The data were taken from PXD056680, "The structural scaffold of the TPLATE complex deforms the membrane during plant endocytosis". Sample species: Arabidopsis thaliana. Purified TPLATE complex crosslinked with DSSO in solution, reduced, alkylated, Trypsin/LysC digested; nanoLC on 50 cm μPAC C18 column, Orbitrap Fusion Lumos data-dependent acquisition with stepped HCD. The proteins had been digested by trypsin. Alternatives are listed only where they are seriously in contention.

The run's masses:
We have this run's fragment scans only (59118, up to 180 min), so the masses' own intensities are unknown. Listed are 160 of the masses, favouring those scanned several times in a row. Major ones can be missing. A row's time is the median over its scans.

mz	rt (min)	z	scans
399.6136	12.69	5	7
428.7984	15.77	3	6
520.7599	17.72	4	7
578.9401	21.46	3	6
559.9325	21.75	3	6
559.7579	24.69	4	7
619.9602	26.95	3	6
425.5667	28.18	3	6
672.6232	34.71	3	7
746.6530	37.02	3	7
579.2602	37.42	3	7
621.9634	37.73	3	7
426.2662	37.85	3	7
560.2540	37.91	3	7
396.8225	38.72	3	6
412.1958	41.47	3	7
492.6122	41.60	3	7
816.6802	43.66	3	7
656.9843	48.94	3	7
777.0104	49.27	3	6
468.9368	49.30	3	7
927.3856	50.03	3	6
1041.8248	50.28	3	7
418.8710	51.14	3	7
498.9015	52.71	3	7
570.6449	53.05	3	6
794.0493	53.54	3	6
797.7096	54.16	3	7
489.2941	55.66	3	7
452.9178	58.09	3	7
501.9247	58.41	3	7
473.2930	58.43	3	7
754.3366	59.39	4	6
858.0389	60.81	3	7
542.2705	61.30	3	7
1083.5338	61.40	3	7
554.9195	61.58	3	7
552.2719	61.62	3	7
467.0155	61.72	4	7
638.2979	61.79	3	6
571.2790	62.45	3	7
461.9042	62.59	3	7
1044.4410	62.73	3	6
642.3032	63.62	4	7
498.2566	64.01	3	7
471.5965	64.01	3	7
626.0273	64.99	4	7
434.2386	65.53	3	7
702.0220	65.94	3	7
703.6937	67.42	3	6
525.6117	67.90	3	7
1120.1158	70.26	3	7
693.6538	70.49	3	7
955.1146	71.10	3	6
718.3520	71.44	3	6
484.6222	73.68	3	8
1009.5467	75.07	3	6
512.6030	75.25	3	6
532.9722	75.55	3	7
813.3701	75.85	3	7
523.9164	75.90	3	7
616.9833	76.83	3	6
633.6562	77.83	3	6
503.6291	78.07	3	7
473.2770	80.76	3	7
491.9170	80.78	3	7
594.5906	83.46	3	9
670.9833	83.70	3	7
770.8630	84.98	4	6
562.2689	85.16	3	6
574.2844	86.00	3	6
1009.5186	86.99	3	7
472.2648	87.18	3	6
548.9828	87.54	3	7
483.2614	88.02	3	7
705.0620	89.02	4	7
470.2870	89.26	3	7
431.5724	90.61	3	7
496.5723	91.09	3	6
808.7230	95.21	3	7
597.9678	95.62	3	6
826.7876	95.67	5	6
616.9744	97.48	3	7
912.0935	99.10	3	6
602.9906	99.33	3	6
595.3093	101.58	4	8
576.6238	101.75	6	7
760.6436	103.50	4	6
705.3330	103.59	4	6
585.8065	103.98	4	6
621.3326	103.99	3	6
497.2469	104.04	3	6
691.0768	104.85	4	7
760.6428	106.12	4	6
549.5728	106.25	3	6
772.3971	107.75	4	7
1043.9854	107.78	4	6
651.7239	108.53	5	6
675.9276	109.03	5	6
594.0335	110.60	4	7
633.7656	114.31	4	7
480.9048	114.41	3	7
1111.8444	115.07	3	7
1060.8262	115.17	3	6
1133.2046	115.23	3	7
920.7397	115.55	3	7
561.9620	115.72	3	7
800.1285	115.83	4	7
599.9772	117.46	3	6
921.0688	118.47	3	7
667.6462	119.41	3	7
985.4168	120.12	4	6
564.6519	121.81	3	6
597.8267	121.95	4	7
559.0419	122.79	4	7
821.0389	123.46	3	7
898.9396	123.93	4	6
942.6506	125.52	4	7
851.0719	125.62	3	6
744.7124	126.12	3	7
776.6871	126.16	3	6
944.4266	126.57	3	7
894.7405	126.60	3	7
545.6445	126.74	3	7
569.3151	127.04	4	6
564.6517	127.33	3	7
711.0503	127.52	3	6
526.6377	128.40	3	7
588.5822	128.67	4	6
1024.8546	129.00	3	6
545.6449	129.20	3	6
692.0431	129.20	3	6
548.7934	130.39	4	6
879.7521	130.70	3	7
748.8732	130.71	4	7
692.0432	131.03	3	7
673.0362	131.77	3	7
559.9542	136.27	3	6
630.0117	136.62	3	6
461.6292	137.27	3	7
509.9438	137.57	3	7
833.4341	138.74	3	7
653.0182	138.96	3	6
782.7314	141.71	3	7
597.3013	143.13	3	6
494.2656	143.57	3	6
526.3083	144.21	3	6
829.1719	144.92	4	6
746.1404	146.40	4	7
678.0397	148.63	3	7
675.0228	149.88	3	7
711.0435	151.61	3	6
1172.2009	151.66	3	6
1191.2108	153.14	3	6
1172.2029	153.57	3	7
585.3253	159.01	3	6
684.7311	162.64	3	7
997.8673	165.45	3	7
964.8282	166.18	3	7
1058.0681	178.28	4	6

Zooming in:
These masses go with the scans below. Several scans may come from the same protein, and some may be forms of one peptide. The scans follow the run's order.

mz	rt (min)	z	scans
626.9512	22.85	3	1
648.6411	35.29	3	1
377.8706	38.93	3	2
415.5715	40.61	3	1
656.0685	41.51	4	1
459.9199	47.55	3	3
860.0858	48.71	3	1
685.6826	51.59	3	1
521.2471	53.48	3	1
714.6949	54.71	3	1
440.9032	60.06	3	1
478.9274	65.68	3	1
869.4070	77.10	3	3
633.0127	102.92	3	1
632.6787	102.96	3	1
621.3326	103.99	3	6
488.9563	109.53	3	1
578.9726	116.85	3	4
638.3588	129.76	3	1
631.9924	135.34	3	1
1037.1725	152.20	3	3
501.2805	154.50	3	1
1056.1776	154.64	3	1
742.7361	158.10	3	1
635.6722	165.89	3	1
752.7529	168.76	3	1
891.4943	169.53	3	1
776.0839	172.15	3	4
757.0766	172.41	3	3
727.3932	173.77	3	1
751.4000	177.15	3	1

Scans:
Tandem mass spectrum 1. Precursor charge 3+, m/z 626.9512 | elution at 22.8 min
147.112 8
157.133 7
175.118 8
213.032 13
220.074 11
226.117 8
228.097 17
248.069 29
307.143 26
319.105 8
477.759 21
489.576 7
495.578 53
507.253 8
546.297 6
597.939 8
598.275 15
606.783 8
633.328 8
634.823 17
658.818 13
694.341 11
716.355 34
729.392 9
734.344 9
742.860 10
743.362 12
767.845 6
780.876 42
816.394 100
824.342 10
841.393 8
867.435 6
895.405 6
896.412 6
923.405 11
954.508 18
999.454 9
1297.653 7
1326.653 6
Call: SC[+57.0215]AEYIRPHEESIC[+57.0215]K
Estimated probability: 90%
Fragment annotation:
147.112 8 y1
157.133 7 ?
175.118 8 ?
213.032 13 ?
220.074 11 a2
226.117 8 ?
228.097 17 ?
248.069 29 b2
307.143 26 y2
319.105 8 b3
477.759 21 ?
489.576 7 ?
495.578 53 ?
507.253 8 y4
546.297 6 ?
597.939 8 y14+++
598.275 15 y14+++ M+1
606.783 8 ?
633.328 8 ?
634.823 17 y10++
658.818 13 ?
694.341 11 ?
716.355 34 y11++
729.392 9 ?
734.344 9 ?
742.860 10 ?
743.362 12 ?
767.845 6 ?
780.876 42 y12++
816.394 100 y13++
824.342 10 ?
841.393 8 ?
867.435 6 ?
895.405 6 ?
896.412 6 y14++
923.405 11 ?
954.508 18 ?
999.454 9 y8
1297.653 7 ?
1326.653 6 ?

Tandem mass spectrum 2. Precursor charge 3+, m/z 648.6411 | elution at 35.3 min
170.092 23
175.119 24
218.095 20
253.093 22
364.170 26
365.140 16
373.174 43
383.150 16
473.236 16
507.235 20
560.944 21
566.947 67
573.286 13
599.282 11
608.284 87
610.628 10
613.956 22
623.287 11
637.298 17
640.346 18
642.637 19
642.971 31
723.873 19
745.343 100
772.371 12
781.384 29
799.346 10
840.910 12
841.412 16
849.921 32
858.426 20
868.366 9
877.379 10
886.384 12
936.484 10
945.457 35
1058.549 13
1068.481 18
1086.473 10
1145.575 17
Call: NMHDSTLSLSIHTTC[+57.0215]AR
Estimated probability: 99%
Fragment annotation:
170.092 23 ?
175.119 24 y1
218.095 20 a2
253.093 22 int HD
364.170 26 y6-H2O++
365.140 16 b3-H2O
373.174 43 y6++
383.150 16 b3
473.236 16 y8++
507.235 20 y4
560.944 21 ?
566.947 67 y15+++
573.286 13 y10++
599.282 11 ?
608.284 87 y5
610.628 10 y16+++
613.956 22 ?
623.287 11 ?
637.298 17 ?
640.346 18 ?
642.637 19 precursor-H2O+++
642.971 31 precursor-NH3+++
723.873 19 y13++
745.343 100 y6
772.371 12 y14-H2O++
781.384 29 y14++
799.346 10 b7
840.910 12 y15-H2O++
841.412 16 y7-NH3
849.921 32 y15++
858.426 20 y7
868.366 9 b8-H2O
877.379 10 ?
886.384 12 b8
936.484 10 ?
945.457 35 y8
1058.549 13 y9
1068.481 18 b10-H2O
1086.473 10 b10
1145.575 17 y10

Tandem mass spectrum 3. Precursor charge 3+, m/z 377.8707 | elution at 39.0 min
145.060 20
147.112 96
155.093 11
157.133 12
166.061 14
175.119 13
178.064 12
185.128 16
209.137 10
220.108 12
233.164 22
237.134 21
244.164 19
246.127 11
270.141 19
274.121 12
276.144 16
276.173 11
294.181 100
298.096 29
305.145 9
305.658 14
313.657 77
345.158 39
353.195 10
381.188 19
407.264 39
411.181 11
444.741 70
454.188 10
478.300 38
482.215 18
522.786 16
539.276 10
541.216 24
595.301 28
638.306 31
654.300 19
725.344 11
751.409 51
Call: SGVHC[+57.0215]LALFK
Estimated probability: 99%
Fragment annotation:
145.060 20 b2
147.112 96 y1
155.093 11 ?
157.133 12 int LA-CO
166.061 14 ?
175.119 13 ?
178.064 12 ?
185.128 16 int LA
209.137 10 int VH-CO
220.108 12 ?
233.164 22 ?
237.134 21 int VH
244.164 19 ?
246.127 11 int C[+57.0215]L-CO
270.141 19 ?
274.121 12 int C[+57.0215]L
276.144 16 ?
276.173 11 ?
294.181 100 y2
298.096 29 int HC[+57.0215]
305.145 9 ?
305.658 14 ?
313.657 77 ?
345.158 39 int C[+57.0215]LA
353.195 10 a4
381.188 19 b4
407.264 39 y3
411.181 11 int HC[+57.0215]L
444.741 70 y7++
454.188 10 int GVHC[+57.0215]
478.300 38 y4
482.215 18 int HC[+57.0215]LA
522.786 16 y9++
539.276 10 ?
541.216 24 b5
595.301 28 ?
638.306 31 ?
654.300 19 b6
725.344 11 b7
751.409 51 y6

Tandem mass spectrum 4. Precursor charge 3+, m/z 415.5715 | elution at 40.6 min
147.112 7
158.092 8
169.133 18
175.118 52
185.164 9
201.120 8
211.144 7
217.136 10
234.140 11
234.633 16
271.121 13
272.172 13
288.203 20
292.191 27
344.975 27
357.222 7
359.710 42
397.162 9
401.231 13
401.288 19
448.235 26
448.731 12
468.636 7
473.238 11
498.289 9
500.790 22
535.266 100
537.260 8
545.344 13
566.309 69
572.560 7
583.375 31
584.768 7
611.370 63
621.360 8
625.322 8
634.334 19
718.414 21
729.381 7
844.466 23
Call: LMRPLVSC[+57.0215]LR
Estimated probability: 99%
Fragment annotation:
147.112 7 ?
158.092 8 y1-NH3
169.133 18 ?
175.118 52 y1
185.164 9 ?
201.120 8 b3++
211.144 7 int PL
217.136 10 a2
234.140 11 ?
234.633 16 ?
271.121 13 ?
272.172 13 ?
288.203 20 y2
292.191 27 ?
344.975 27 ?
357.222 7 ?
359.710 42 ?
397.162 9 ?
401.231 13 b3
401.288 19 ?
448.235 26 y3
448.731 12 ?
468.636 7 ?
473.238 11 ?
498.289 9 b4
500.790 22 y8++
535.266 100 y4
537.260 8 ?
545.344 13 ?
566.309 69 y9++
572.560 7 ?
583.375 31 a5
584.768 7 ?
611.370 63 b5
621.360 8 ?
625.322 8 ?
634.334 19 y5
718.414 21 ?
729.381 7 ?
844.466 23 y7

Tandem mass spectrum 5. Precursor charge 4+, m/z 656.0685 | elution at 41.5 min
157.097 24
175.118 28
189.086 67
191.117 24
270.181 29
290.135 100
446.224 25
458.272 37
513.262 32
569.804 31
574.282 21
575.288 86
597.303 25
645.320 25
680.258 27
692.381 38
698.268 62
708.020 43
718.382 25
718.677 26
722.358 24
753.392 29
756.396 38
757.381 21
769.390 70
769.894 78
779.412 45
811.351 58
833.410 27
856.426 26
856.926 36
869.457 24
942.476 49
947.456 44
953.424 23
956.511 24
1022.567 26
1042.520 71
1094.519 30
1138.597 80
Call: unidentified

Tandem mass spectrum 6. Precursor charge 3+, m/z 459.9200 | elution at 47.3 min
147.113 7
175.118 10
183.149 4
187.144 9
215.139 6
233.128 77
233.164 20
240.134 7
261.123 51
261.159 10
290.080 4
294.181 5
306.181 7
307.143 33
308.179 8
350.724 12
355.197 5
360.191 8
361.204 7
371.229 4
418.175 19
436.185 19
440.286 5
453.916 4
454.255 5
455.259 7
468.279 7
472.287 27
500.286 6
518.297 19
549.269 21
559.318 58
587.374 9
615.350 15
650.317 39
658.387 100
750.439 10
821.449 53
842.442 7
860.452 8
Call: FLKEPLTLEC[+57.0215]K
Estimated probability: 99%
Fragment annotation:
147.113 7 y1
175.118 10 ?
183.149 4 ?
187.144 9 ?
215.139 6 ?
233.128 77 ?
233.164 20 a2
240.134 7 ?
261.123 51 ?
261.159 10 b2
290.080 4 ?
294.181 5 ?
306.181 7 ?
307.143 33 y2
308.179 8 b5++
350.724 12 ?
355.197 5 int KEP
360.191 8 ?
361.204 7 ?
371.229 4 int LKE
418.175 19 y3-H2O
436.185 19 y3
440.286 5 ?
453.916 4 precursor-H2O+++
454.255 5 ?
455.259 7 ?
468.279 7 int LKEP
472.287 27 ?
500.286 6 b4-H2O
518.297 19 b4
549.269 21 y4
559.318 58 ?
587.374 9 ?
615.350 15 b5
650.317 39 y5
658.387 100 ?
750.439 10 ?
821.449 53 ?
842.442 7 y7-H2O
860.452 8 y7

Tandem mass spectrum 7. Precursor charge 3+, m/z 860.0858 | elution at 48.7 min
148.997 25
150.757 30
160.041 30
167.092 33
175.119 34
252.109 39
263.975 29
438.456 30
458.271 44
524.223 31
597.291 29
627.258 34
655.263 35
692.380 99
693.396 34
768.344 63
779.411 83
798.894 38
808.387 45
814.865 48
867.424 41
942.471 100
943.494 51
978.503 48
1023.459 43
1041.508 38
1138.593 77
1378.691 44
Call: GGHNASMIVSSPSTNPVYSPHPSVR
Estimated probability: 90%
Fragment annotation:
148.997 25 ?
150.757 30 ?
160.041 30 ?
167.092 33 ?
175.119 34 y1
252.109 39 b3
263.975 29 ?
438.456 30 ?
458.271 44 y4
524.223 31 b6
597.291 29 ?
627.258 34 ?
655.263 35 b7
692.380 99 y6
693.396 34 ?
768.344 63 b8
779.411 83 y7
798.894 38 ?
808.387 45 ?
814.865 48 ?
867.424 41 b9
942.471 100 y8
943.494 51 ?
978.503 48 ?
1023.459 43 b11-H2O
1041.508 38 ?
1138.593 77 y10
1378.691 44 ?

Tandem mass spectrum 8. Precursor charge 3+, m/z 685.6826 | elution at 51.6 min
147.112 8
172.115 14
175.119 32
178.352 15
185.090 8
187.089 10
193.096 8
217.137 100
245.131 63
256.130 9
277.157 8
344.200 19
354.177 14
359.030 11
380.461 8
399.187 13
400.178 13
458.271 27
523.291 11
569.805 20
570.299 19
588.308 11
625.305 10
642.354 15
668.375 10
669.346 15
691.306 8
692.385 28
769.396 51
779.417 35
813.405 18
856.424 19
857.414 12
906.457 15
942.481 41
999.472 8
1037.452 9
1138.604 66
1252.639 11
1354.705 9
Against scan 7, this peptide measures about 523.21 Da lighter. The peaks in common include that scan's y1, y4, y6, y7, y8 and y10. Shifted by that mass: scan 7's b8 to 245.131 (b2 here).
Call: MIVSSPSTNPVYSPHPSVR
Estimated probability: 99%
Fragment annotation:
147.112 8 ?
172.115 14 ?
175.119 32 y1
178.352 15 ?
185.090 8 int SP
187.089 10 ?
193.096 8 ?
217.137 100 a2
245.131 63 b2
256.130 9 ?
277.157 8 ?
344.200 19 b3
354.177 14 ?
359.030 11 ?
380.461 8 ?
399.187 13 ?
400.178 13 ?
458.271 27 y4
523.291 11 ?
569.805 20 y10++
570.299 19 ?
588.308 11 ?
625.305 10 ?
642.354 15 ?
668.375 10 ?
669.346 15 ?
691.306 8 ?
692.385 28 y6
769.396 51 y14++
779.417 35 y7
813.405 18 ?
856.424 19 y16++
857.414 12 ?
906.457 15 ?
942.481 41 y8
999.472 8 ?
1037.452 9 ?
1138.604 66 y10
1252.639 11 y11
1354.705 9 ?

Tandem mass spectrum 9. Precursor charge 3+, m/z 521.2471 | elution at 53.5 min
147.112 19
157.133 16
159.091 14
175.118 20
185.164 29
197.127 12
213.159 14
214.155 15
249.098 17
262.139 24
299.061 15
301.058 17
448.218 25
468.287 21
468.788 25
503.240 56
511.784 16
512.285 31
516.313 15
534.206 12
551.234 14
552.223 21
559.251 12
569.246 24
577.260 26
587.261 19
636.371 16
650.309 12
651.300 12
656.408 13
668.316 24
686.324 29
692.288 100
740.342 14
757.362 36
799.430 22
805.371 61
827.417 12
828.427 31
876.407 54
Call: QHFSSVALDEWDK
Estimated probability: 99%
Fragment annotation:
147.112 19 y1
157.133 16 ?
159.091 14 immonium W
175.118 20 ?
185.164 29 ?
197.127 12 ?
213.159 14 ?
214.155 15 ?
249.098 17 b2-NH3
262.139 24 y2
299.061 15 ?
301.058 17 ?
448.218 25 y3
468.287 21 ?
468.788 25 ?
503.240 56 ?
511.784 16 ?
512.285 31 ?
516.313 15 ?
534.206 12 ?
551.234 14 ?
552.223 21 ?
559.251 12 y4-H2O
569.246 24 b5-H2O
577.260 26 y4
587.261 19 b5
636.371 16 ?
650.309 12 ?
651.300 12 ?
656.408 13 ?
668.316 24 b6-H2O
686.324 29 b6
692.288 100 y5
740.342 14 b7-NH3
757.362 36 b7
799.430 22 ?
805.371 61 y6
827.417 12 ?
828.427 31 ?
876.407 54 y7

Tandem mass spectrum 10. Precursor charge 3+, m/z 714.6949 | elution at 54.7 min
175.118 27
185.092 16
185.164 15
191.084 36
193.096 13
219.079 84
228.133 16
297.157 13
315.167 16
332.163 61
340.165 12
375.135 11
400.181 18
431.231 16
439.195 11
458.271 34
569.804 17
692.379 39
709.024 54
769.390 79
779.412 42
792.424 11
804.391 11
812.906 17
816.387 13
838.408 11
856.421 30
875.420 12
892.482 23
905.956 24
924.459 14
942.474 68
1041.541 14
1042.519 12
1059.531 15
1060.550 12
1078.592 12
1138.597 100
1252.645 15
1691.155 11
Against scan 8, the neutral mass is about 87.04 Da heavier. Shared peaks include that scan's y6, y7, y8, y10, y10++, y11, y14++ and y16++. Moved by the same mass: that scan's b2 to 332.163 (b3 here), b3 to 431.231 (b4 here).
Call: SMIVSSPSTNPVYSPHPSVR
Estimated probability: 99%
Fragment annotation:
175.118 27 y1
185.092 16 int SP
185.164 15 ?
191.084 36 a2
193.096 13 ?
219.079 84 b2
228.133 16 ?
297.157 13 ?
315.167 16 ?
332.163 61 b3
340.165 12 ?
375.135 11 ?
400.181 18 int PSTN
431.231 16 b4
439.195 11 ?
458.271 34 y4
569.804 17 y10++
692.379 39 y6
709.024 54 ?
769.390 79 y14++
779.412 42 y7
792.424 11 ?
804.391 11 y15-NH3++
812.906 17 y15++
816.387 13 ?
838.408 11 ?
856.421 30 y16++
875.420 12 ?
892.482 23 ?
905.956 24 y17++
924.459 14 y8-H2O
942.474 68 y8
1041.541 14 y9
1042.519 12 ?
1059.531 15 ?
1060.550 12 ?
1078.592 12 ?
1138.597 100 y10
1252.645 15 y11
1691.155 11 ?

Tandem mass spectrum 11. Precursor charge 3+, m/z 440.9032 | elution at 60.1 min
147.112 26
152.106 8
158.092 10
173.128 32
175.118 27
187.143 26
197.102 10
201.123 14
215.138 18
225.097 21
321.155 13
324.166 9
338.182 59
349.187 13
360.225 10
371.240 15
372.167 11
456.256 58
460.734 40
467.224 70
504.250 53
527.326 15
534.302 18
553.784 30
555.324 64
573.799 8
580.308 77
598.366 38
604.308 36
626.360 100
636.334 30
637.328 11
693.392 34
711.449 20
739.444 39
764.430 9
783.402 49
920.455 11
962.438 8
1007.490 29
Call: LTVSHFFENVK
Estimated probability: 99%
Fragment annotation:
147.112 26 y1
152.106 8 ?
158.092 10 ?
173.128 32 ?
175.118 27 ?
187.143 26 a2
197.102 10 ?
201.123 14 ?
215.138 18 b2
225.097 21 ?
321.155 13 ?
324.166 9 int VSH
338.182 59 ?
349.187 13 ?
360.225 10 y3
371.240 15 ?
372.167 11 int SHF
456.256 58 ?
460.734 40 y7++
467.224 70 ?
504.250 53 y8++
527.326 15 ?
534.302 18 ?
553.784 30 y9++
555.324 64 ?
573.799 8 ?
580.308 77 ?
598.366 38 ?
604.308 36 y10++
626.360 100 ?
636.334 30 y5
637.328 11 ?
693.392 34 ?
711.449 20 ?
739.444 39 ?
764.430 9 ?
783.402 49 y6
920.455 11 y7
962.438 8 ?
1007.490 29 y8

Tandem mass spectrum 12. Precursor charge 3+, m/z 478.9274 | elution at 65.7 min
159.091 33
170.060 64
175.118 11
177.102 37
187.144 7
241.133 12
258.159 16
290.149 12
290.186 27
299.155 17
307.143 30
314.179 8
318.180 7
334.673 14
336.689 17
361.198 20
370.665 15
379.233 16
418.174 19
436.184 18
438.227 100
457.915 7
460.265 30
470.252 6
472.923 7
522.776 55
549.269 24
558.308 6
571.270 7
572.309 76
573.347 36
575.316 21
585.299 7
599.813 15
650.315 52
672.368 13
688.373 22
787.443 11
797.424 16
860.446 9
Relative to scan 6, this peptide measures about 57.02 Da heavier. Shared peaks include scan 6's y2, y3, y4, y5 and y7. Shifted by that mass, divided by the ion's charge: scan 6's b2 to 318.180, b4 to 575.316, b5 to 672.368, b5++ to 336.689.
Call: [+57.0215]-FLKEPLTLEC[+57.0215]K
Estimated probability: 60%
Fragment annotation:
159.091 33 ?
170.060 64 ?
175.118 11 ?
177.102 37 a1
187.144 7 ?
241.133 12 ?
258.159 16 ?
290.149 12 ?
290.186 27 a2
299.155 17 ?
307.143 30 y2
314.179 8 ?
318.180 7 b2
334.673 14 ?
336.689 17 b5++
361.198 20 ?
370.665 15 ?
379.233 16 ?
418.174 19 y3-H2O
436.184 18 y3
438.227 100 ?
457.915 7 ?
460.265 30 ?
470.252 6 ?
472.923 7 precursor-H2O+++
522.776 55 ?
549.269 24 y4
558.308 6 ?
571.270 7 ?
572.309 76 ?
573.347 36 ?
575.316 21 b4
585.299 7 ?
599.813 15 ?
650.315 52 y5
672.368 13 b5
688.373 22 ?
787.443 11 ?
797.424 16 ?
860.446 9 y7

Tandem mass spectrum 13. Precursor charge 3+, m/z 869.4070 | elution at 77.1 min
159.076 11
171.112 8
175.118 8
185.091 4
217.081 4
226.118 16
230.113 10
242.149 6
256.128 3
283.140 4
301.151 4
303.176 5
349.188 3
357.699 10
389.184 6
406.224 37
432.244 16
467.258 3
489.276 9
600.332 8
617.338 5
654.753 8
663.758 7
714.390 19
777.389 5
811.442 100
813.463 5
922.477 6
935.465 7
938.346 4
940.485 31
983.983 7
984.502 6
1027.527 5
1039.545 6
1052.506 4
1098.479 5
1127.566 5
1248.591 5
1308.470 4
Call: GIAPQYFSEEDENSVEPPQSVQR
Estimated probability: 99%
Fragment annotation:
159.076 11 ?
171.112 8 b2
175.118 8 y1
185.091 4 ?
217.081 4 int SE
226.118 16 int PQ
230.113 10 ?
242.149 6 b3
256.128 3 ?
283.140 4 int NSV-H2O
301.151 4 int NSV
303.176 5 y2
349.188 3 y6-NH3++
357.699 10 y6++
389.184 6 int PQY
406.224 37 y7++
432.244 16 ?
467.258 3 b5
489.276 9 y4
600.332 8 ?
617.338 5 y5
654.753 8 ?
663.758 7 ?
714.390 19 y6
777.389 5 b7
811.442 100 y7
813.463 5 ?
922.477 6 y8-H2O
935.465 7 ?
938.346 4 ?
940.485 31 y8
983.983 7 ?
984.502 6 ?
1027.527 5 ?
1039.545 6 y9
1052.506 4 ?
1098.479 5 ?
1127.566 5 ?
1248.591 5 ?
1308.470 4 ?

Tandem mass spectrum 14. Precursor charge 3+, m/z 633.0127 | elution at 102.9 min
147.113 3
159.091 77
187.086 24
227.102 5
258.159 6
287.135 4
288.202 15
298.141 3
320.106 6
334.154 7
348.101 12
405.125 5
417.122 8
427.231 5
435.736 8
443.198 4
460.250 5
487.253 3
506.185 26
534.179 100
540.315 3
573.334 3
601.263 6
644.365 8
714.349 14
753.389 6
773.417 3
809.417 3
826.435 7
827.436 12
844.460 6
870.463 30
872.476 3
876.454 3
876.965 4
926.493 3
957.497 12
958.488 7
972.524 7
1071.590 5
Call: LNQAITGQISPEAIGDLR picked at isotope +1
Estimated probability: 99%
Fragment annotation:
147.113 3 ?
159.091 77 ?
187.086 24 ?
227.102 5 ?
258.159 6 ?
287.135 4 int TGQ
288.202 15 y2
298.141 3 int PEA
320.106 6 ?
334.154 7 ?
348.101 12 ?
405.125 5 ?
417.122 8 ?
427.231 5 b4
435.736 8 y8++
443.198 4 ?
460.250 5 y4
487.253 3 ?
506.185 26 ?
534.179 100 ?
540.315 3 b5
573.334 3 y5
601.263 6 ?
644.365 8 y6
714.349 14 ?
753.389 6 ?
773.417 3 y7
809.417 3 b8-NH3
826.435 7 b8
827.436 12 b8 M+1
844.460 6 ?
870.463 30 y8
872.476 3 ?
876.454 3 ?
876.965 4 ?
926.493 3 ?
957.497 12 y9
958.488 7 ?
972.524 7 ?
1071.590 5 ?

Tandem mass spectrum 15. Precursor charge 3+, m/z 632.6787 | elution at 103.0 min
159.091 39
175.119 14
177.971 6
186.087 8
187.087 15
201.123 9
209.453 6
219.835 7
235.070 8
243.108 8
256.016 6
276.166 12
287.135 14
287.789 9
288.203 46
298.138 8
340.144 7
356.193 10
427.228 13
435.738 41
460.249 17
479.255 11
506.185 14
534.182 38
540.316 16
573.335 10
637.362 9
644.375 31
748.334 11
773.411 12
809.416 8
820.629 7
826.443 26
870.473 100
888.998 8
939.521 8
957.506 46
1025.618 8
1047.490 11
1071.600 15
Call: LNQAITGQISPEAIGDLR
Estimated probability: 99%
Fragment annotation:
159.091 39 ?
175.119 14 y1
177.971 6 ?
186.087 8 int GQ
187.087 15 ?
201.123 9 int IS
209.453 6 ?
219.835 7 ?
235.070 8 ?
243.108 8 int NQ
256.016 6 ?
276.166 12 ?
287.135 14 int TGQ
287.789 9 ?
288.203 46 y2
298.138 8 int PEA
340.144 7 ?
356.193 10 b3
427.228 13 b4
435.738 41 y8++
460.249 17 y4
479.255 11 y9++
506.185 14 ?
534.182 38 ?
540.316 16 b5
573.335 10 y5
637.362 9 ?
644.375 31 y6
748.334 11 ?
773.411 12 y7
809.416 8 b8-NH3
820.629 7 ?
826.443 26 b8
870.473 100 y8
888.998 8 ?
939.521 8 b9
957.506 46 y9
1025.618 8 ?
1047.490 11 ?
1071.600 15 ?

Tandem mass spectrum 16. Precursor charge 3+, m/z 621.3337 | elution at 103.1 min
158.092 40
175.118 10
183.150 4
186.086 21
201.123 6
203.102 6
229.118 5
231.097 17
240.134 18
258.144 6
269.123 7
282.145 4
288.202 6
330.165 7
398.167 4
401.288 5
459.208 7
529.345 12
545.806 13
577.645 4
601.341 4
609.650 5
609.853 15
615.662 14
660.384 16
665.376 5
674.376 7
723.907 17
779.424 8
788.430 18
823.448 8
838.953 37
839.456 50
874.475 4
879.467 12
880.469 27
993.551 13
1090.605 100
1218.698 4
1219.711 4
Call: NATEVEKPLGYMQLLR
Estimated probability: 99%
Fragment annotation:
158.092 40 a2
175.118 10 y1
183.150 4 ?
186.086 21 b2
201.123 6 int EV-CO
203.102 6 int TE-CO
229.118 5 int EV
231.097 17 int TE
240.134 18 int EK-H2O
258.144 6 int EK
269.123 7 b3-H2O
282.145 4 ?
288.202 6 y2
330.165 7 int TEV
398.167 4 b4-H2O
401.288 5 y3
459.208 7 int TEVE
529.345 12 y4
545.806 13 y9++
577.645 4 ?
601.341 4 y10-NH3++
609.650 5 ?
609.853 15 y10++
615.662 14 ?
660.384 16 y5
665.376 5 ?
674.376 7 y11++
723.907 17 y12++
779.424 8 y13-H2O++
788.430 18 y13++
823.448 8 y6
838.953 37 y14++
839.456 50 y14++ M+1
874.475 4 y15++
879.467 12 ?
880.469 27 y7
993.551 13 y8
1090.605 100 y9
1218.698 4 y10
1219.711 4 y10 M+1

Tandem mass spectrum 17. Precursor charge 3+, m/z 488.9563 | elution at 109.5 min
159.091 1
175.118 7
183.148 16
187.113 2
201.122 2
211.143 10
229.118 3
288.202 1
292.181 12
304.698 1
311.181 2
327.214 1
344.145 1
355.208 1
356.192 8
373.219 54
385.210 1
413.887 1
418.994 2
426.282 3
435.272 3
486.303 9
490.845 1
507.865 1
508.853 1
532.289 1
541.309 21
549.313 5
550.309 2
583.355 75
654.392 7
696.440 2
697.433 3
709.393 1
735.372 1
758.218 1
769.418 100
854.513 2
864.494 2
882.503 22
Call: [+57.0215]-RLVDLDLPIPTR
Estimated probability: 65%
Fragment annotation:
159.091 1 ?
175.118 7 y1
183.148 16 int LP-CO
187.113 2 y3++
201.122 2 int DL-CO
211.143 10 int LP
229.118 3 int DL
288.202 1 ?
292.181 12 y5++
304.698 1 ?
311.181 2 ?
327.214 1 b2
344.145 1 int DLD
355.208 1 y3-H2O
356.192 8 y3-NH3
373.219 54 y3
385.210 1 b6++
413.887 1 ?
418.994 2 ?
426.282 3 b3
435.272 3 ?
486.303 9 y4
490.845 1 ?
507.865 1 ?
508.853 1 ?
532.289 1 ?
541.309 21 b4
549.313 5 ?
550.309 2 ?
583.355 75 y5
654.392 7 b5
696.440 2 y6
697.433 3 ?
709.393 1 ?
735.372 1 ?
758.218 1 ?
769.418 100 b6
854.513 2 a7
864.494 2 b7-H2O
882.503 22 b7

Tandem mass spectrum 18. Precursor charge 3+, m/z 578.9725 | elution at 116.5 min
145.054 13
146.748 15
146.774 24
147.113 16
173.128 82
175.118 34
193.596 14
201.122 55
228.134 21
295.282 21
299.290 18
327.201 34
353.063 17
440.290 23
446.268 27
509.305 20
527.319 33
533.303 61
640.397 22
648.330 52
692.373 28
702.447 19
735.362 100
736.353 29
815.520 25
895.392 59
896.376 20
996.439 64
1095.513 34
Call: SIVNLLVTC[+57.0215]SDSASIR
Estimated probability: 99%
Fragment annotation:
145.054 13 ?
146.748 15 ?
146.774 24 ?
147.113 16 ?
173.128 82 a2
175.118 34 y1
193.596 14 ?
201.122 55 b2
228.134 21 int NL
295.282 21 ?
299.290 18 ?
327.201 34 int IVN
353.063 17 ?
440.290 23 ?
446.268 27 y4
509.305 20 b5-H2O
527.319 33 b5
533.303 61 y5
640.397 22 b6
648.330 52 y6
692.373 28 ?
702.447 19 ?
735.362 100 y7
736.353 29 ?
815.520 25 ?
895.392 59 y8
896.376 20 ?
996.439 64 y9
1095.513 34 y10

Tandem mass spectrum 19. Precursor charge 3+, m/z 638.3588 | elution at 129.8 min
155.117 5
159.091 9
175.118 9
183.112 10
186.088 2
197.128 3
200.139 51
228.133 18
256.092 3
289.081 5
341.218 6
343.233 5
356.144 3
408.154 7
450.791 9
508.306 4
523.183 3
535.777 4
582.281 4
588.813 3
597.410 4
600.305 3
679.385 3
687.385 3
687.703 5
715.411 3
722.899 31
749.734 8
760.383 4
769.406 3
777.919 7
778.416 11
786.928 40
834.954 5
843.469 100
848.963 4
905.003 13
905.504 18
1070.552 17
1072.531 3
Call: NILQSNVEDRFPVLLR
Estimated probability: 99%
Fragment annotation:
155.117 5 ?
159.091 9 ?
175.118 9 y1
183.112 10 ?
186.088 2 ?
197.128 3 int PV
200.139 51 a2
228.133 18 b2
256.092 3 ?
289.081 5 ?
341.218 6 b3
343.233 5 ?
356.144 3 ?
408.154 7 ?
450.791 9 y7++
508.306 4 y8++
523.183 3 ?
535.777 4 ?
582.281 4 ?
588.813 3 ?
597.410 4 y5
600.305 3 ?
679.385 3 y11++
687.385 3 ?
687.703 5 ?
715.411 3 ?
722.899 31 y12++
749.734 8 ?
760.383 4 ?
769.406 3 ?
777.919 7 y13-H2O++
778.416 11 y13-NH3++
786.928 40 y13++
834.954 5 y14-NH3++
843.469 100 y14++
848.963 4 ?
905.003 13 ?
905.504 18 ?
1070.552 17 ?
1072.531 3 ?

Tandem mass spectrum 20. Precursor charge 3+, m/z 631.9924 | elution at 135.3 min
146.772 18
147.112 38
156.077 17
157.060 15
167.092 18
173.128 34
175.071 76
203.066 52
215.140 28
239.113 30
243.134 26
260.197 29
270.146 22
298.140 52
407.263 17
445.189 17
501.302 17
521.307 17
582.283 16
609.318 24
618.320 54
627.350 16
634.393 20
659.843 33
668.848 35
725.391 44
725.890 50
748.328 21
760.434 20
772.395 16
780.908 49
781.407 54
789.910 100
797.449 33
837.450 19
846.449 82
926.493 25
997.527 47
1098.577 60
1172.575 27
Call: DSLEITHTAEYLNFLK
Estimated probability: 99%
Fragment annotation:
146.772 18 ?
147.112 38 y1
156.077 17 ?
157.060 15 ?
167.092 18 ?
173.128 34 ?
175.071 76 a2
203.066 52 b2
215.140 28 ?
239.113 30 int TH
243.134 26 int LE
260.197 29 y2
270.146 22 ?
298.140 52 b3-H2O
407.263 17 y3
445.189 17 b4
501.302 17 ?
521.307 17 y4
582.283 16 ?
609.318 24 y10-H2O++
618.320 54 y10++
627.350 16 ?
634.393 20 y5
659.843 33 y11-H2O++
668.848 35 y11++
725.391 44 y12++
725.890 50 y12++ M+1
748.328 21 ?
760.434 20 ?
772.395 16 ?
780.908 49 y13-H2O++
781.407 54 y13-H2O++ M+1
789.910 100 y13++
797.449 33 y6
837.450 19 y14-H2O++
846.449 82 y14++
926.493 25 y7
997.527 47 y8
1098.577 60 y9
1172.575 27 ?

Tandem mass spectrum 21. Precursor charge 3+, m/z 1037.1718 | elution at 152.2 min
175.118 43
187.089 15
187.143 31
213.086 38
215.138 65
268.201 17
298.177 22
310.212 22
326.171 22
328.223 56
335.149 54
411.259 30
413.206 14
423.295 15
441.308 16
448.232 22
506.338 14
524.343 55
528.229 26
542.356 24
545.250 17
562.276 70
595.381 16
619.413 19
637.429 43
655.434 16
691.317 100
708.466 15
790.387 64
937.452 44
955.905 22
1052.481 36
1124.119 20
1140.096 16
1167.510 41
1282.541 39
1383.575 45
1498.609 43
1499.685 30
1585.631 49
Call: TLLITILAASSDPDLSDTDDDFVENIC[+57.0215]R
Estimated probability: 99%
Fragment annotation:
175.118 43 y1
187.089 15 ?
187.143 31 a2
213.086 38 int DP
215.138 65 b2
268.201 17 ?
298.177 22 ?
310.212 22 b3-H2O
326.171 22 int PDL
328.223 56 b3
335.149 54 y2
411.259 30 ?
413.206 14 ?
423.295 15 b4-H2O
441.308 16 b4
448.232 22 y3
506.338 14 ?
524.343 55 b5-H2O
528.229 26 int PDLSD
542.356 24 b5
545.250 17 y4-NH3
562.276 70 y4
595.381 16 ?
619.413 19 ?
637.429 43 b6-H2O
655.434 16 b6
691.317 100 y5
708.466 15 ?
790.387 64 y6
937.452 44 y7
955.905 22 y16++
1052.481 36 y8
1124.119 20 ?
1140.096 16 ?
1167.510 41 y9
1282.541 39 y10
1383.575 45 y11
1498.609 43 y12
1499.685 30 ?
1585.631 49 y13

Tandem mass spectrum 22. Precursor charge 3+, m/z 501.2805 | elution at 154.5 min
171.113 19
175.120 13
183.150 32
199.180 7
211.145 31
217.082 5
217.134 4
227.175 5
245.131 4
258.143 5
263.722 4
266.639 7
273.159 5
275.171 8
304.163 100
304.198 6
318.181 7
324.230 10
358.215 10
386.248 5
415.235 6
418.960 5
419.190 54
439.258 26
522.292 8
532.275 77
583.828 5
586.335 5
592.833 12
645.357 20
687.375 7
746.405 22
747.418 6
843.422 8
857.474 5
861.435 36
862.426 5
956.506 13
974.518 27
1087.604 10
Call: GLFPLIDTLLDER
Estimated probability: 99%
Fragment annotation:
171.113 19 b2
175.120 13 y1
183.150 32 int PL-CO
199.180 7 int LI-CO
211.145 31 int PL
217.082 5 int DT
217.134 4 int FP-CO
227.175 5 int LI
245.131 4 int FP
258.143 5 ?
263.722 4 ?
266.639 7 y4++
273.159 5 ?
275.171 8 ?
304.163 100 y2
304.198 6 ?
318.181 7 b3
324.230 10 int PLI
358.215 10 int LFP
386.248 5 ?
415.235 6 b4
418.960 5 ?
419.190 54 y3
439.258 26 int PLID
522.292 8 ?
532.275 77 y4
583.828 5 y10-H2O++
586.335 5 ?
592.833 12 y10++
645.357 20 y5
687.375 7 ?
746.405 22 y6
747.418 6 ?
843.422 8 y7-H2O
857.474 5 b8
861.435 36 y7
862.426 5 ?
956.506 13 y8-H2O
974.518 27 y8
1087.604 10 y9

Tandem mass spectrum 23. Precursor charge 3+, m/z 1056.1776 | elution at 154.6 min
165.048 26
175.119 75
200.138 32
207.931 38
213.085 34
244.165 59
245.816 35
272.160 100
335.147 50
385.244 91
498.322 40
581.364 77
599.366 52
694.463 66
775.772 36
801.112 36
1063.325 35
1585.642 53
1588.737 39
Call: [+57.0215]-TLLITILAASSDPDLSDTDDDFVENIC[+57.0215]R
Estimated probability: 40%
Fragment annotation:
165.048 26 ?
175.119 75 y1
200.138 32 ?
207.931 38 ?
213.085 34 int DP
244.165 59 a2
245.816 35 ?
272.160 100 b2
335.147 50 y2
385.244 91 b3
498.322 40 b4
581.364 77 b5-H2O
599.366 52 b5
694.463 66 ?
775.772 36 ?
801.112 36 ?
1063.325 35 ?
1585.642 53 y13
1588.737 39 ?

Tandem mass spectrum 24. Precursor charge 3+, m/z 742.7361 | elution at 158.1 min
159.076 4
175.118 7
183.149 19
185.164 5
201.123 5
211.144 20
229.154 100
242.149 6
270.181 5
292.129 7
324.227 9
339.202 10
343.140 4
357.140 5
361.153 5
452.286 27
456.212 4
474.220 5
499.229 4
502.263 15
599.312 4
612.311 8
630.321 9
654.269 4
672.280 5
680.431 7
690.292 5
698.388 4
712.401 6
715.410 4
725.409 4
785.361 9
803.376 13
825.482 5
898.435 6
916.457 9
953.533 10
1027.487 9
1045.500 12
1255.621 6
Call: TGSEVSELLEPLYQPLLQPL
Estimated probability: 90%
Fragment annotation:
159.076 4 b2
175.118 7 ?
183.149 19 ?
185.164 5 ?
201.123 5 ?
211.144 20 y2-H2O
229.154 100 y2
242.149 6 int LQ
270.181 5 ?
292.129 7 int YQ
324.227 9 int PLL
339.202 10 y3-H2O
343.140 4 ?
357.140 5 b4-H2O
361.153 5 ?
452.286 27 y4-H2O
456.212 4 b5-H2O
474.220 5 b5
499.229 4 ?
502.263 15 int PLYQ
599.312 4 ?
612.311 8 ?
630.321 9 ?
654.269 4 ?
672.280 5 b7-H2O
680.431 7 y6
690.292 5 b7
698.388 4 ?
712.401 6 int PLYQPL
715.410 4 ?
725.409 4 ?
785.361 9 b8-H2O
803.376 13 b8
825.482 5 ?
898.435 6 ?
916.457 9 b9
953.533 10 ?
1027.487 9 b10-H2O
1045.500 12 b10
1255.621 6 ?

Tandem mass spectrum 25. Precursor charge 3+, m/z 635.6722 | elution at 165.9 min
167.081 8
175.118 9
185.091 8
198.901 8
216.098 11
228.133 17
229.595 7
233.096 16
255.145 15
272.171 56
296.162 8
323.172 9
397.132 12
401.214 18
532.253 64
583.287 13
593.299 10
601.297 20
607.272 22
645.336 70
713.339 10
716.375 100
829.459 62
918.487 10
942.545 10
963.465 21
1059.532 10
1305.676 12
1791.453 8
Call: EMLNLFSQILAIMEPR
Estimated probability: 99%
Fragment annotation:
167.081 8 ?
175.118 9 y1
185.091 8 ?
198.901 8 ?
216.098 11 int SQ
228.133 17 int LN
229.595 7 ?
233.096 16 a2
255.145 15 y2-NH3
272.171 56 y2
296.162 8 ?
323.172 9 y5++
397.132 12 ?
401.214 18 y3
532.253 64 y4
583.287 13 b5-H2O
593.299 10 ?
601.297 20 b5
607.272 22 ?
645.336 70 y5
713.339 10 ?
716.375 100 y6
829.459 62 y7
918.487 10 ?
942.545 10 y8
963.465 21 b8
1059.532 10 ?
1305.676 12 ?
1791.453 8 ?

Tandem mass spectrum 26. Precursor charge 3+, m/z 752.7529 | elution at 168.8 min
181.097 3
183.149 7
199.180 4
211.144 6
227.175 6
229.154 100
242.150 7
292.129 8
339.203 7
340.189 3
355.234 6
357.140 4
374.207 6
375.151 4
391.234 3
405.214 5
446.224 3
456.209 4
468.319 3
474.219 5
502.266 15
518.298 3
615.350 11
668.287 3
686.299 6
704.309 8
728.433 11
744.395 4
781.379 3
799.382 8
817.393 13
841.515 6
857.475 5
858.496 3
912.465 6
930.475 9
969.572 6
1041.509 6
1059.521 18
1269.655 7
Call: TGSEVTELLEPLYQLLLQPL
Estimated probability: 90%
Fragment annotation:
181.097 3 ?
183.149 7 ?
199.180 4 int LL-CO
211.144 6 y2-H2O
227.175 6 int LL
229.154 100 y2
242.150 7 int QL
292.129 8 int YQ
339.203 7 y3-H2O
340.189 3 y3-NH3
355.234 6 int QLL
357.140 4 b4-H2O
374.207 6 int PLY
375.151 4 b4
391.234 3 ?
405.214 5 int LYQ
446.224 3 a5
456.209 4 b5-H2O
468.319 3 int QLLL
474.219 5 b5
502.266 15 int PLYQ
518.298 3 int LYQL
615.350 11 int PLYQL
668.287 3 ?
686.299 6 b7-H2O
704.309 8 b7
728.433 11 int PLYQLL
744.395 4 ?
781.379 3 ?
799.382 8 b8-H2O
817.393 13 b8
841.515 6 ?
857.475 5 ?
858.496 3 ?
912.465 6 b9-H2O
930.475 9 b9
969.572 6 ?
1041.509 6 b10-H2O
1059.521 18 b10
1269.655 7 b12

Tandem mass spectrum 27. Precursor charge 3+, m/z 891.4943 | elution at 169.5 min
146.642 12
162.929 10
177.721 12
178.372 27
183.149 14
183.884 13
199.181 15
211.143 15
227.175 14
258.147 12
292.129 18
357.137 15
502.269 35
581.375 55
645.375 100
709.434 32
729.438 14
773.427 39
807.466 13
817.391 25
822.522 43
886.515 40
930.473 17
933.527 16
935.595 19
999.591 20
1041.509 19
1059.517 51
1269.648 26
Against scan 26, the neutral mass is about 416.22 Da heavier. The peaks in common include scan 26's b8, b9, b10 and b12. Shifted by that mass: scan 26's y2 to 645.375 (y5 here).
Call: TGSEVTELLEPLYQLLLQPLIM[+15.9949]R
Estimated probability: 90%
Fragment annotation:
146.642 12 ?
162.929 10 ?
177.721 12 ?
178.372 27 ?
183.149 14 int PL-CO
183.884 13 ?
199.181 15 int LL-CO
211.143 15 int PL
227.175 14 int LL
258.147 12 ?
292.129 18 int YQ
357.137 15 b4-H2O
502.269 35 ?
581.375 55 y5-CH4SO
645.375 100 y5
709.434 32 y6-CH4SO
729.438 14 ?
773.427 39 y6
807.466 13 y13++
817.391 25 b8
822.522 43 ?
886.515 40 y7
930.473 17 b9
933.527 16 ?
935.595 19 y8-CH4SO
999.591 20 y8
1041.509 19 b10-H2O
1059.517 51 b10
1269.648 26 b12

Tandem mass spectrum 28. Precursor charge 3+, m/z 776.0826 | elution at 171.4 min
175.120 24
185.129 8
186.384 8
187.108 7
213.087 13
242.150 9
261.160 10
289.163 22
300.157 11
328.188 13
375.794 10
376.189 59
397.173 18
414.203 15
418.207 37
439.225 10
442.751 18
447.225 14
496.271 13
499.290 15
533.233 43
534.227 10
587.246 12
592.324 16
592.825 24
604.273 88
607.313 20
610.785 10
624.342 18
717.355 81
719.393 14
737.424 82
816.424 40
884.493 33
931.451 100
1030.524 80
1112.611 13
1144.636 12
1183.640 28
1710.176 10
Call: QLD[+57.0215]PLIFLDALVDVLADENR
Estimated probability: 65%
Not ruled out: [+57.0215]-QLDPLIFLDALVDVLADENR, probability 25%
Fragment annotation, assuming the first:
175.120 24 y1
185.129 8 int AL
186.384 8 ?
187.108 7 ?
213.087 13 ?
242.150 9 b2
261.160 10 int IF
289.163 22 y2
300.157 11 int LDA
328.188 13 int LVD
375.794 10 ?
376.189 59 int FLD
397.173 18 b3-NH3
414.203 15 b3
418.207 37 y3
439.225 10 ?
442.751 18 ?
447.225 14 int FLDA
496.271 13 ?
499.290 15 ?
533.233 43 y4
534.227 10 ?
587.246 12 y5-NH3
592.324 16 ?
592.825 24 ?
604.273 88 y5
607.313 20 b5-NH3
610.785 10 ?
624.342 18 b5
717.355 81 y6
719.393 14 ?
737.424 82 b6
816.424 40 y7
884.493 33 b7
931.451 100 y8
1030.524 80 y9
1112.611 13 b9
1144.636 12 ?
1183.640 28 b10
1710.176 10 ?

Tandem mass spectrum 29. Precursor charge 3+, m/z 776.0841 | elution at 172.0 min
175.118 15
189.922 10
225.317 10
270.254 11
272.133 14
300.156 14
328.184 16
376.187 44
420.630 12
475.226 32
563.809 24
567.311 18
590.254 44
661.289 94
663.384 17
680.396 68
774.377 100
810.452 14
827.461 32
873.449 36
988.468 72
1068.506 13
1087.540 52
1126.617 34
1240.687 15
Call: QLDPLIFLDALVDVLADE[+57.0215]NR
Estimated probability: 70%
Fragment annotation:
175.118 15 y1
189.922 10 ?
225.317 10 ?
270.254 11 ?
272.133 14 y2-NH3
300.156 14 int LDA
328.184 16 int LVD
376.187 44 int FLD
420.630 12 ?
475.226 32 y3
563.809 24 ?
567.311 18 b5
590.254 44 y4
661.289 94 y5
663.384 17 ?
680.396 68 b6
774.377 100 y6
810.452 14 b7-NH3
827.461 32 b7
873.449 36 y7
988.468 72 y8
1068.506 13 ?
1087.540 52 y9
1126.617 34 b10
1240.687 15 ?

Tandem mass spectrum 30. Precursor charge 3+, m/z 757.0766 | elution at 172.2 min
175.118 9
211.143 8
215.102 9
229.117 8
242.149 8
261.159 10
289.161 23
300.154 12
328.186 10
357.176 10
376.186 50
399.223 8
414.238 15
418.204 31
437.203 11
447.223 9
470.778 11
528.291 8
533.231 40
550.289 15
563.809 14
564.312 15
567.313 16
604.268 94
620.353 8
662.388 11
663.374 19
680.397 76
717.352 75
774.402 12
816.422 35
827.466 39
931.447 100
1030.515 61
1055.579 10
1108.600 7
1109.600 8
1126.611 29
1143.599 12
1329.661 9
Call: QLDPLIFLDALVDVLADENR
Estimated probability: 99%
Fragment annotation:
175.118 9 y1
211.143 8 int PL
215.102 9 int VD
229.117 8 int LD
242.149 8 b2
261.159 10 int IF
289.161 23 y2
300.154 12 int LDA
328.186 10 int LVD
357.176 10 b3
376.186 50 int FLD
399.223 8 int DALV
414.238 15 ?
418.204 31 y3
437.203 11 b4-NH3
447.223 9 int FLDA
470.778 11 ?
528.291 8 ?
533.231 40 y4
550.289 15 b5-NH3
563.809 14 ?
564.312 15 ?
567.313 16 b5
604.268 94 y5
620.353 8 ?
662.388 11 b6-H2O
663.374 19 b6-NH3
680.397 76 b6
717.352 75 y6
774.402 12 ?
816.422 35 y7
827.466 39 b7
931.447 100 y8
1030.515 61 y9
1055.579 10 b9
1108.600 7 b10-H2O
1109.600 8 b10-H2O M+1
1126.611 29 b10
1143.599 12 y10
1329.661 9 y12

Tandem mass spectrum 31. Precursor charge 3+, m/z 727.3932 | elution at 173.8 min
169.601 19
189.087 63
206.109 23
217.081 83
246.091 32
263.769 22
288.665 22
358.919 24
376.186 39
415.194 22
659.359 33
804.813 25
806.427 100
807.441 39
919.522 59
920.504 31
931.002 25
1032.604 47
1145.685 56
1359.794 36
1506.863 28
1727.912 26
Call: SEMNVLFDVLLIFLFHSR
Estimated probability: 90%
Fragment annotation:
169.601 19 ?
189.087 63 a2
206.109 23 ?
217.081 83 b2
246.091 32 int MN
263.769 22 ?
288.665 22 ?
358.919 24 ?
376.186 39 int LFD
415.194 22 ?
659.359 33 y5
804.813 25 ?
806.427 100 y6
807.441 39 ?
919.522 59 y7
920.504 31 ?
931.002 25 ?
1032.604 47 y8
1145.685 56 y9
1359.794 36 y11
1506.863 28 y12
1727.912 26 ?

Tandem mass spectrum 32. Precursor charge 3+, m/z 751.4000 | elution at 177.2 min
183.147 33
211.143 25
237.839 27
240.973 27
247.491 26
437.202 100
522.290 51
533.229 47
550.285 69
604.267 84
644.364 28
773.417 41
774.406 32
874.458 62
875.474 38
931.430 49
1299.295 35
Compared with scan 30, this peptide measures about 17.03 Da lighter. Shared peaks include scan 30's y4 and y5. Moved by the same mass: that scan's b5 to 550.285.
Call: [-17.0265]-QLDPLIFLDALVDVLADENR
Estimated probability: 90%
Fragment annotation:
183.147 33 int PL-CO
211.143 25 int PL
237.839 27 ?
240.973 27 ?
247.491 26 ?
437.202 100 b4
522.290 51 a5
533.229 47 y4
550.285 69 b5
604.267 84 y5
644.364 28 ?
773.417 41 ?
774.406 32 ?
874.458 62 ?
875.474 38 ?
931.430 49 ?
1299.295 35 ?

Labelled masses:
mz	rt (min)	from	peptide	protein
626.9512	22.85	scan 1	SC[+57.0215]AEYIRPHEESIC[+57.0215]K	TRA1A
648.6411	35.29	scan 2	NMHDSTLSLSIHTTC[+57.0215]AR	TRA1A
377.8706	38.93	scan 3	SGVHC[+57.0215]LALFK	TRA1A
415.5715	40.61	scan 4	LMRPLVSC[+57.0215]LR	a variant or close relative of TRA1A
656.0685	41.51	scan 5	no label	-
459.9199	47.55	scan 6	FLKEPLTLEC[+57.0215]K	TRA1A
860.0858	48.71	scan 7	GGHNASMIVSSPSTNPVYSPHPSVR	TRA1A
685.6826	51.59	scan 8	MIVSSPSTNPVYSPHPSVR	TRA1A
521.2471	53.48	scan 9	QHFSSVALDEWDK	a variant or close relative of TRA1A
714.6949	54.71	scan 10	SMIVSSPSTNPVYSPHPSVR	TRA1A
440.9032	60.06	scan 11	LTVSHFFENVK	a variant or close relative of TRA1A
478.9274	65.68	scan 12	[+57.0215]-FLKEPLTLEC[+57.0215]K (uncertain)	TRA1A, if the peptide is right
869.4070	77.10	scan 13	GIAPQYFSEEDENSVEPPQSVQR	a variant or close relative of TRA1A
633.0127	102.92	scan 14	LNQAITGQISPEAIGDLR picked at isotope +1	a variant or close relative of TRA1A
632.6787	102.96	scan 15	LNQAITGQISPEAIGDLR	a variant or close relative of TRA1A
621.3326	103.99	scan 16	NATEVEKPLGYMQLLR	TRA1A
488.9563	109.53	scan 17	[+57.0215]-RLVDLDLPIPTR (uncertain)	TRA1A, if the peptide is right
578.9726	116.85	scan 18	SIVNLLVTC[+57.0215]SDSASIR	TRA1A
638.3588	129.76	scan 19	NILQSNVEDRFPVLLR	a variant or close relative of TRA1A
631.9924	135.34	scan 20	DSLEITHTAEYLNFLK	a variant or close relative of TRA1A
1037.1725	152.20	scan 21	TLLITILAASSDPDLSDTDDDFVENIC[+57.0215]R	TRA1A
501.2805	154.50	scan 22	GLFPLIDTLLDER	TRA1A
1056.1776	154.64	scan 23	[+57.0215]-TLLITILAASSDPDLSDTDDDFVENIC[+57.0215]R (only a guess)	TRA1A, if the peptide is right
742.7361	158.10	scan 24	TGSEVSELLEPLYQPLLQPL	a variant or close relative of TRA1A
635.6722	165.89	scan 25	EMLNLFSQILAIMEPR	TRA1A
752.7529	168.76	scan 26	TGSEVTELLEPLYQLLLQPL	TRA1A
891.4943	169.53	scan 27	TGSEVTELLEPLYQLLLQPLIM[+15.9949]R	TRA1A
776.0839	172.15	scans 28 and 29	QLDPLIFLDALVDVLADE[+57.0215]NR (uncertain)	TRA1A, if the peptide is right
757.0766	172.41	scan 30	QLDPLIFLDALVDVLADENR	TRA1A
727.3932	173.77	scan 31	SEMNVLFDVLLIFLFHSR	a variant or close relative of TRA1A
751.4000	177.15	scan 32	[-17.0265]-QLDPLIFLDALVDVLADENR	TRA1A

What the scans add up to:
- Scans 1, 2, 3, 4, 6, 7, 8, 9, 10, 11, 13, 14, 15, 16, 18, 19, 20, 21, 22, 24, 25, 26, 27, 28, 30, 31 and 32: 24 peptides of Phosphatidylinositol 3-and 4-kinase family protein with FAT domain-containing protein (TRA1A, F4IPJ1) or of its close relatives. Scans 12, 17, 23 and 29 may belong here too.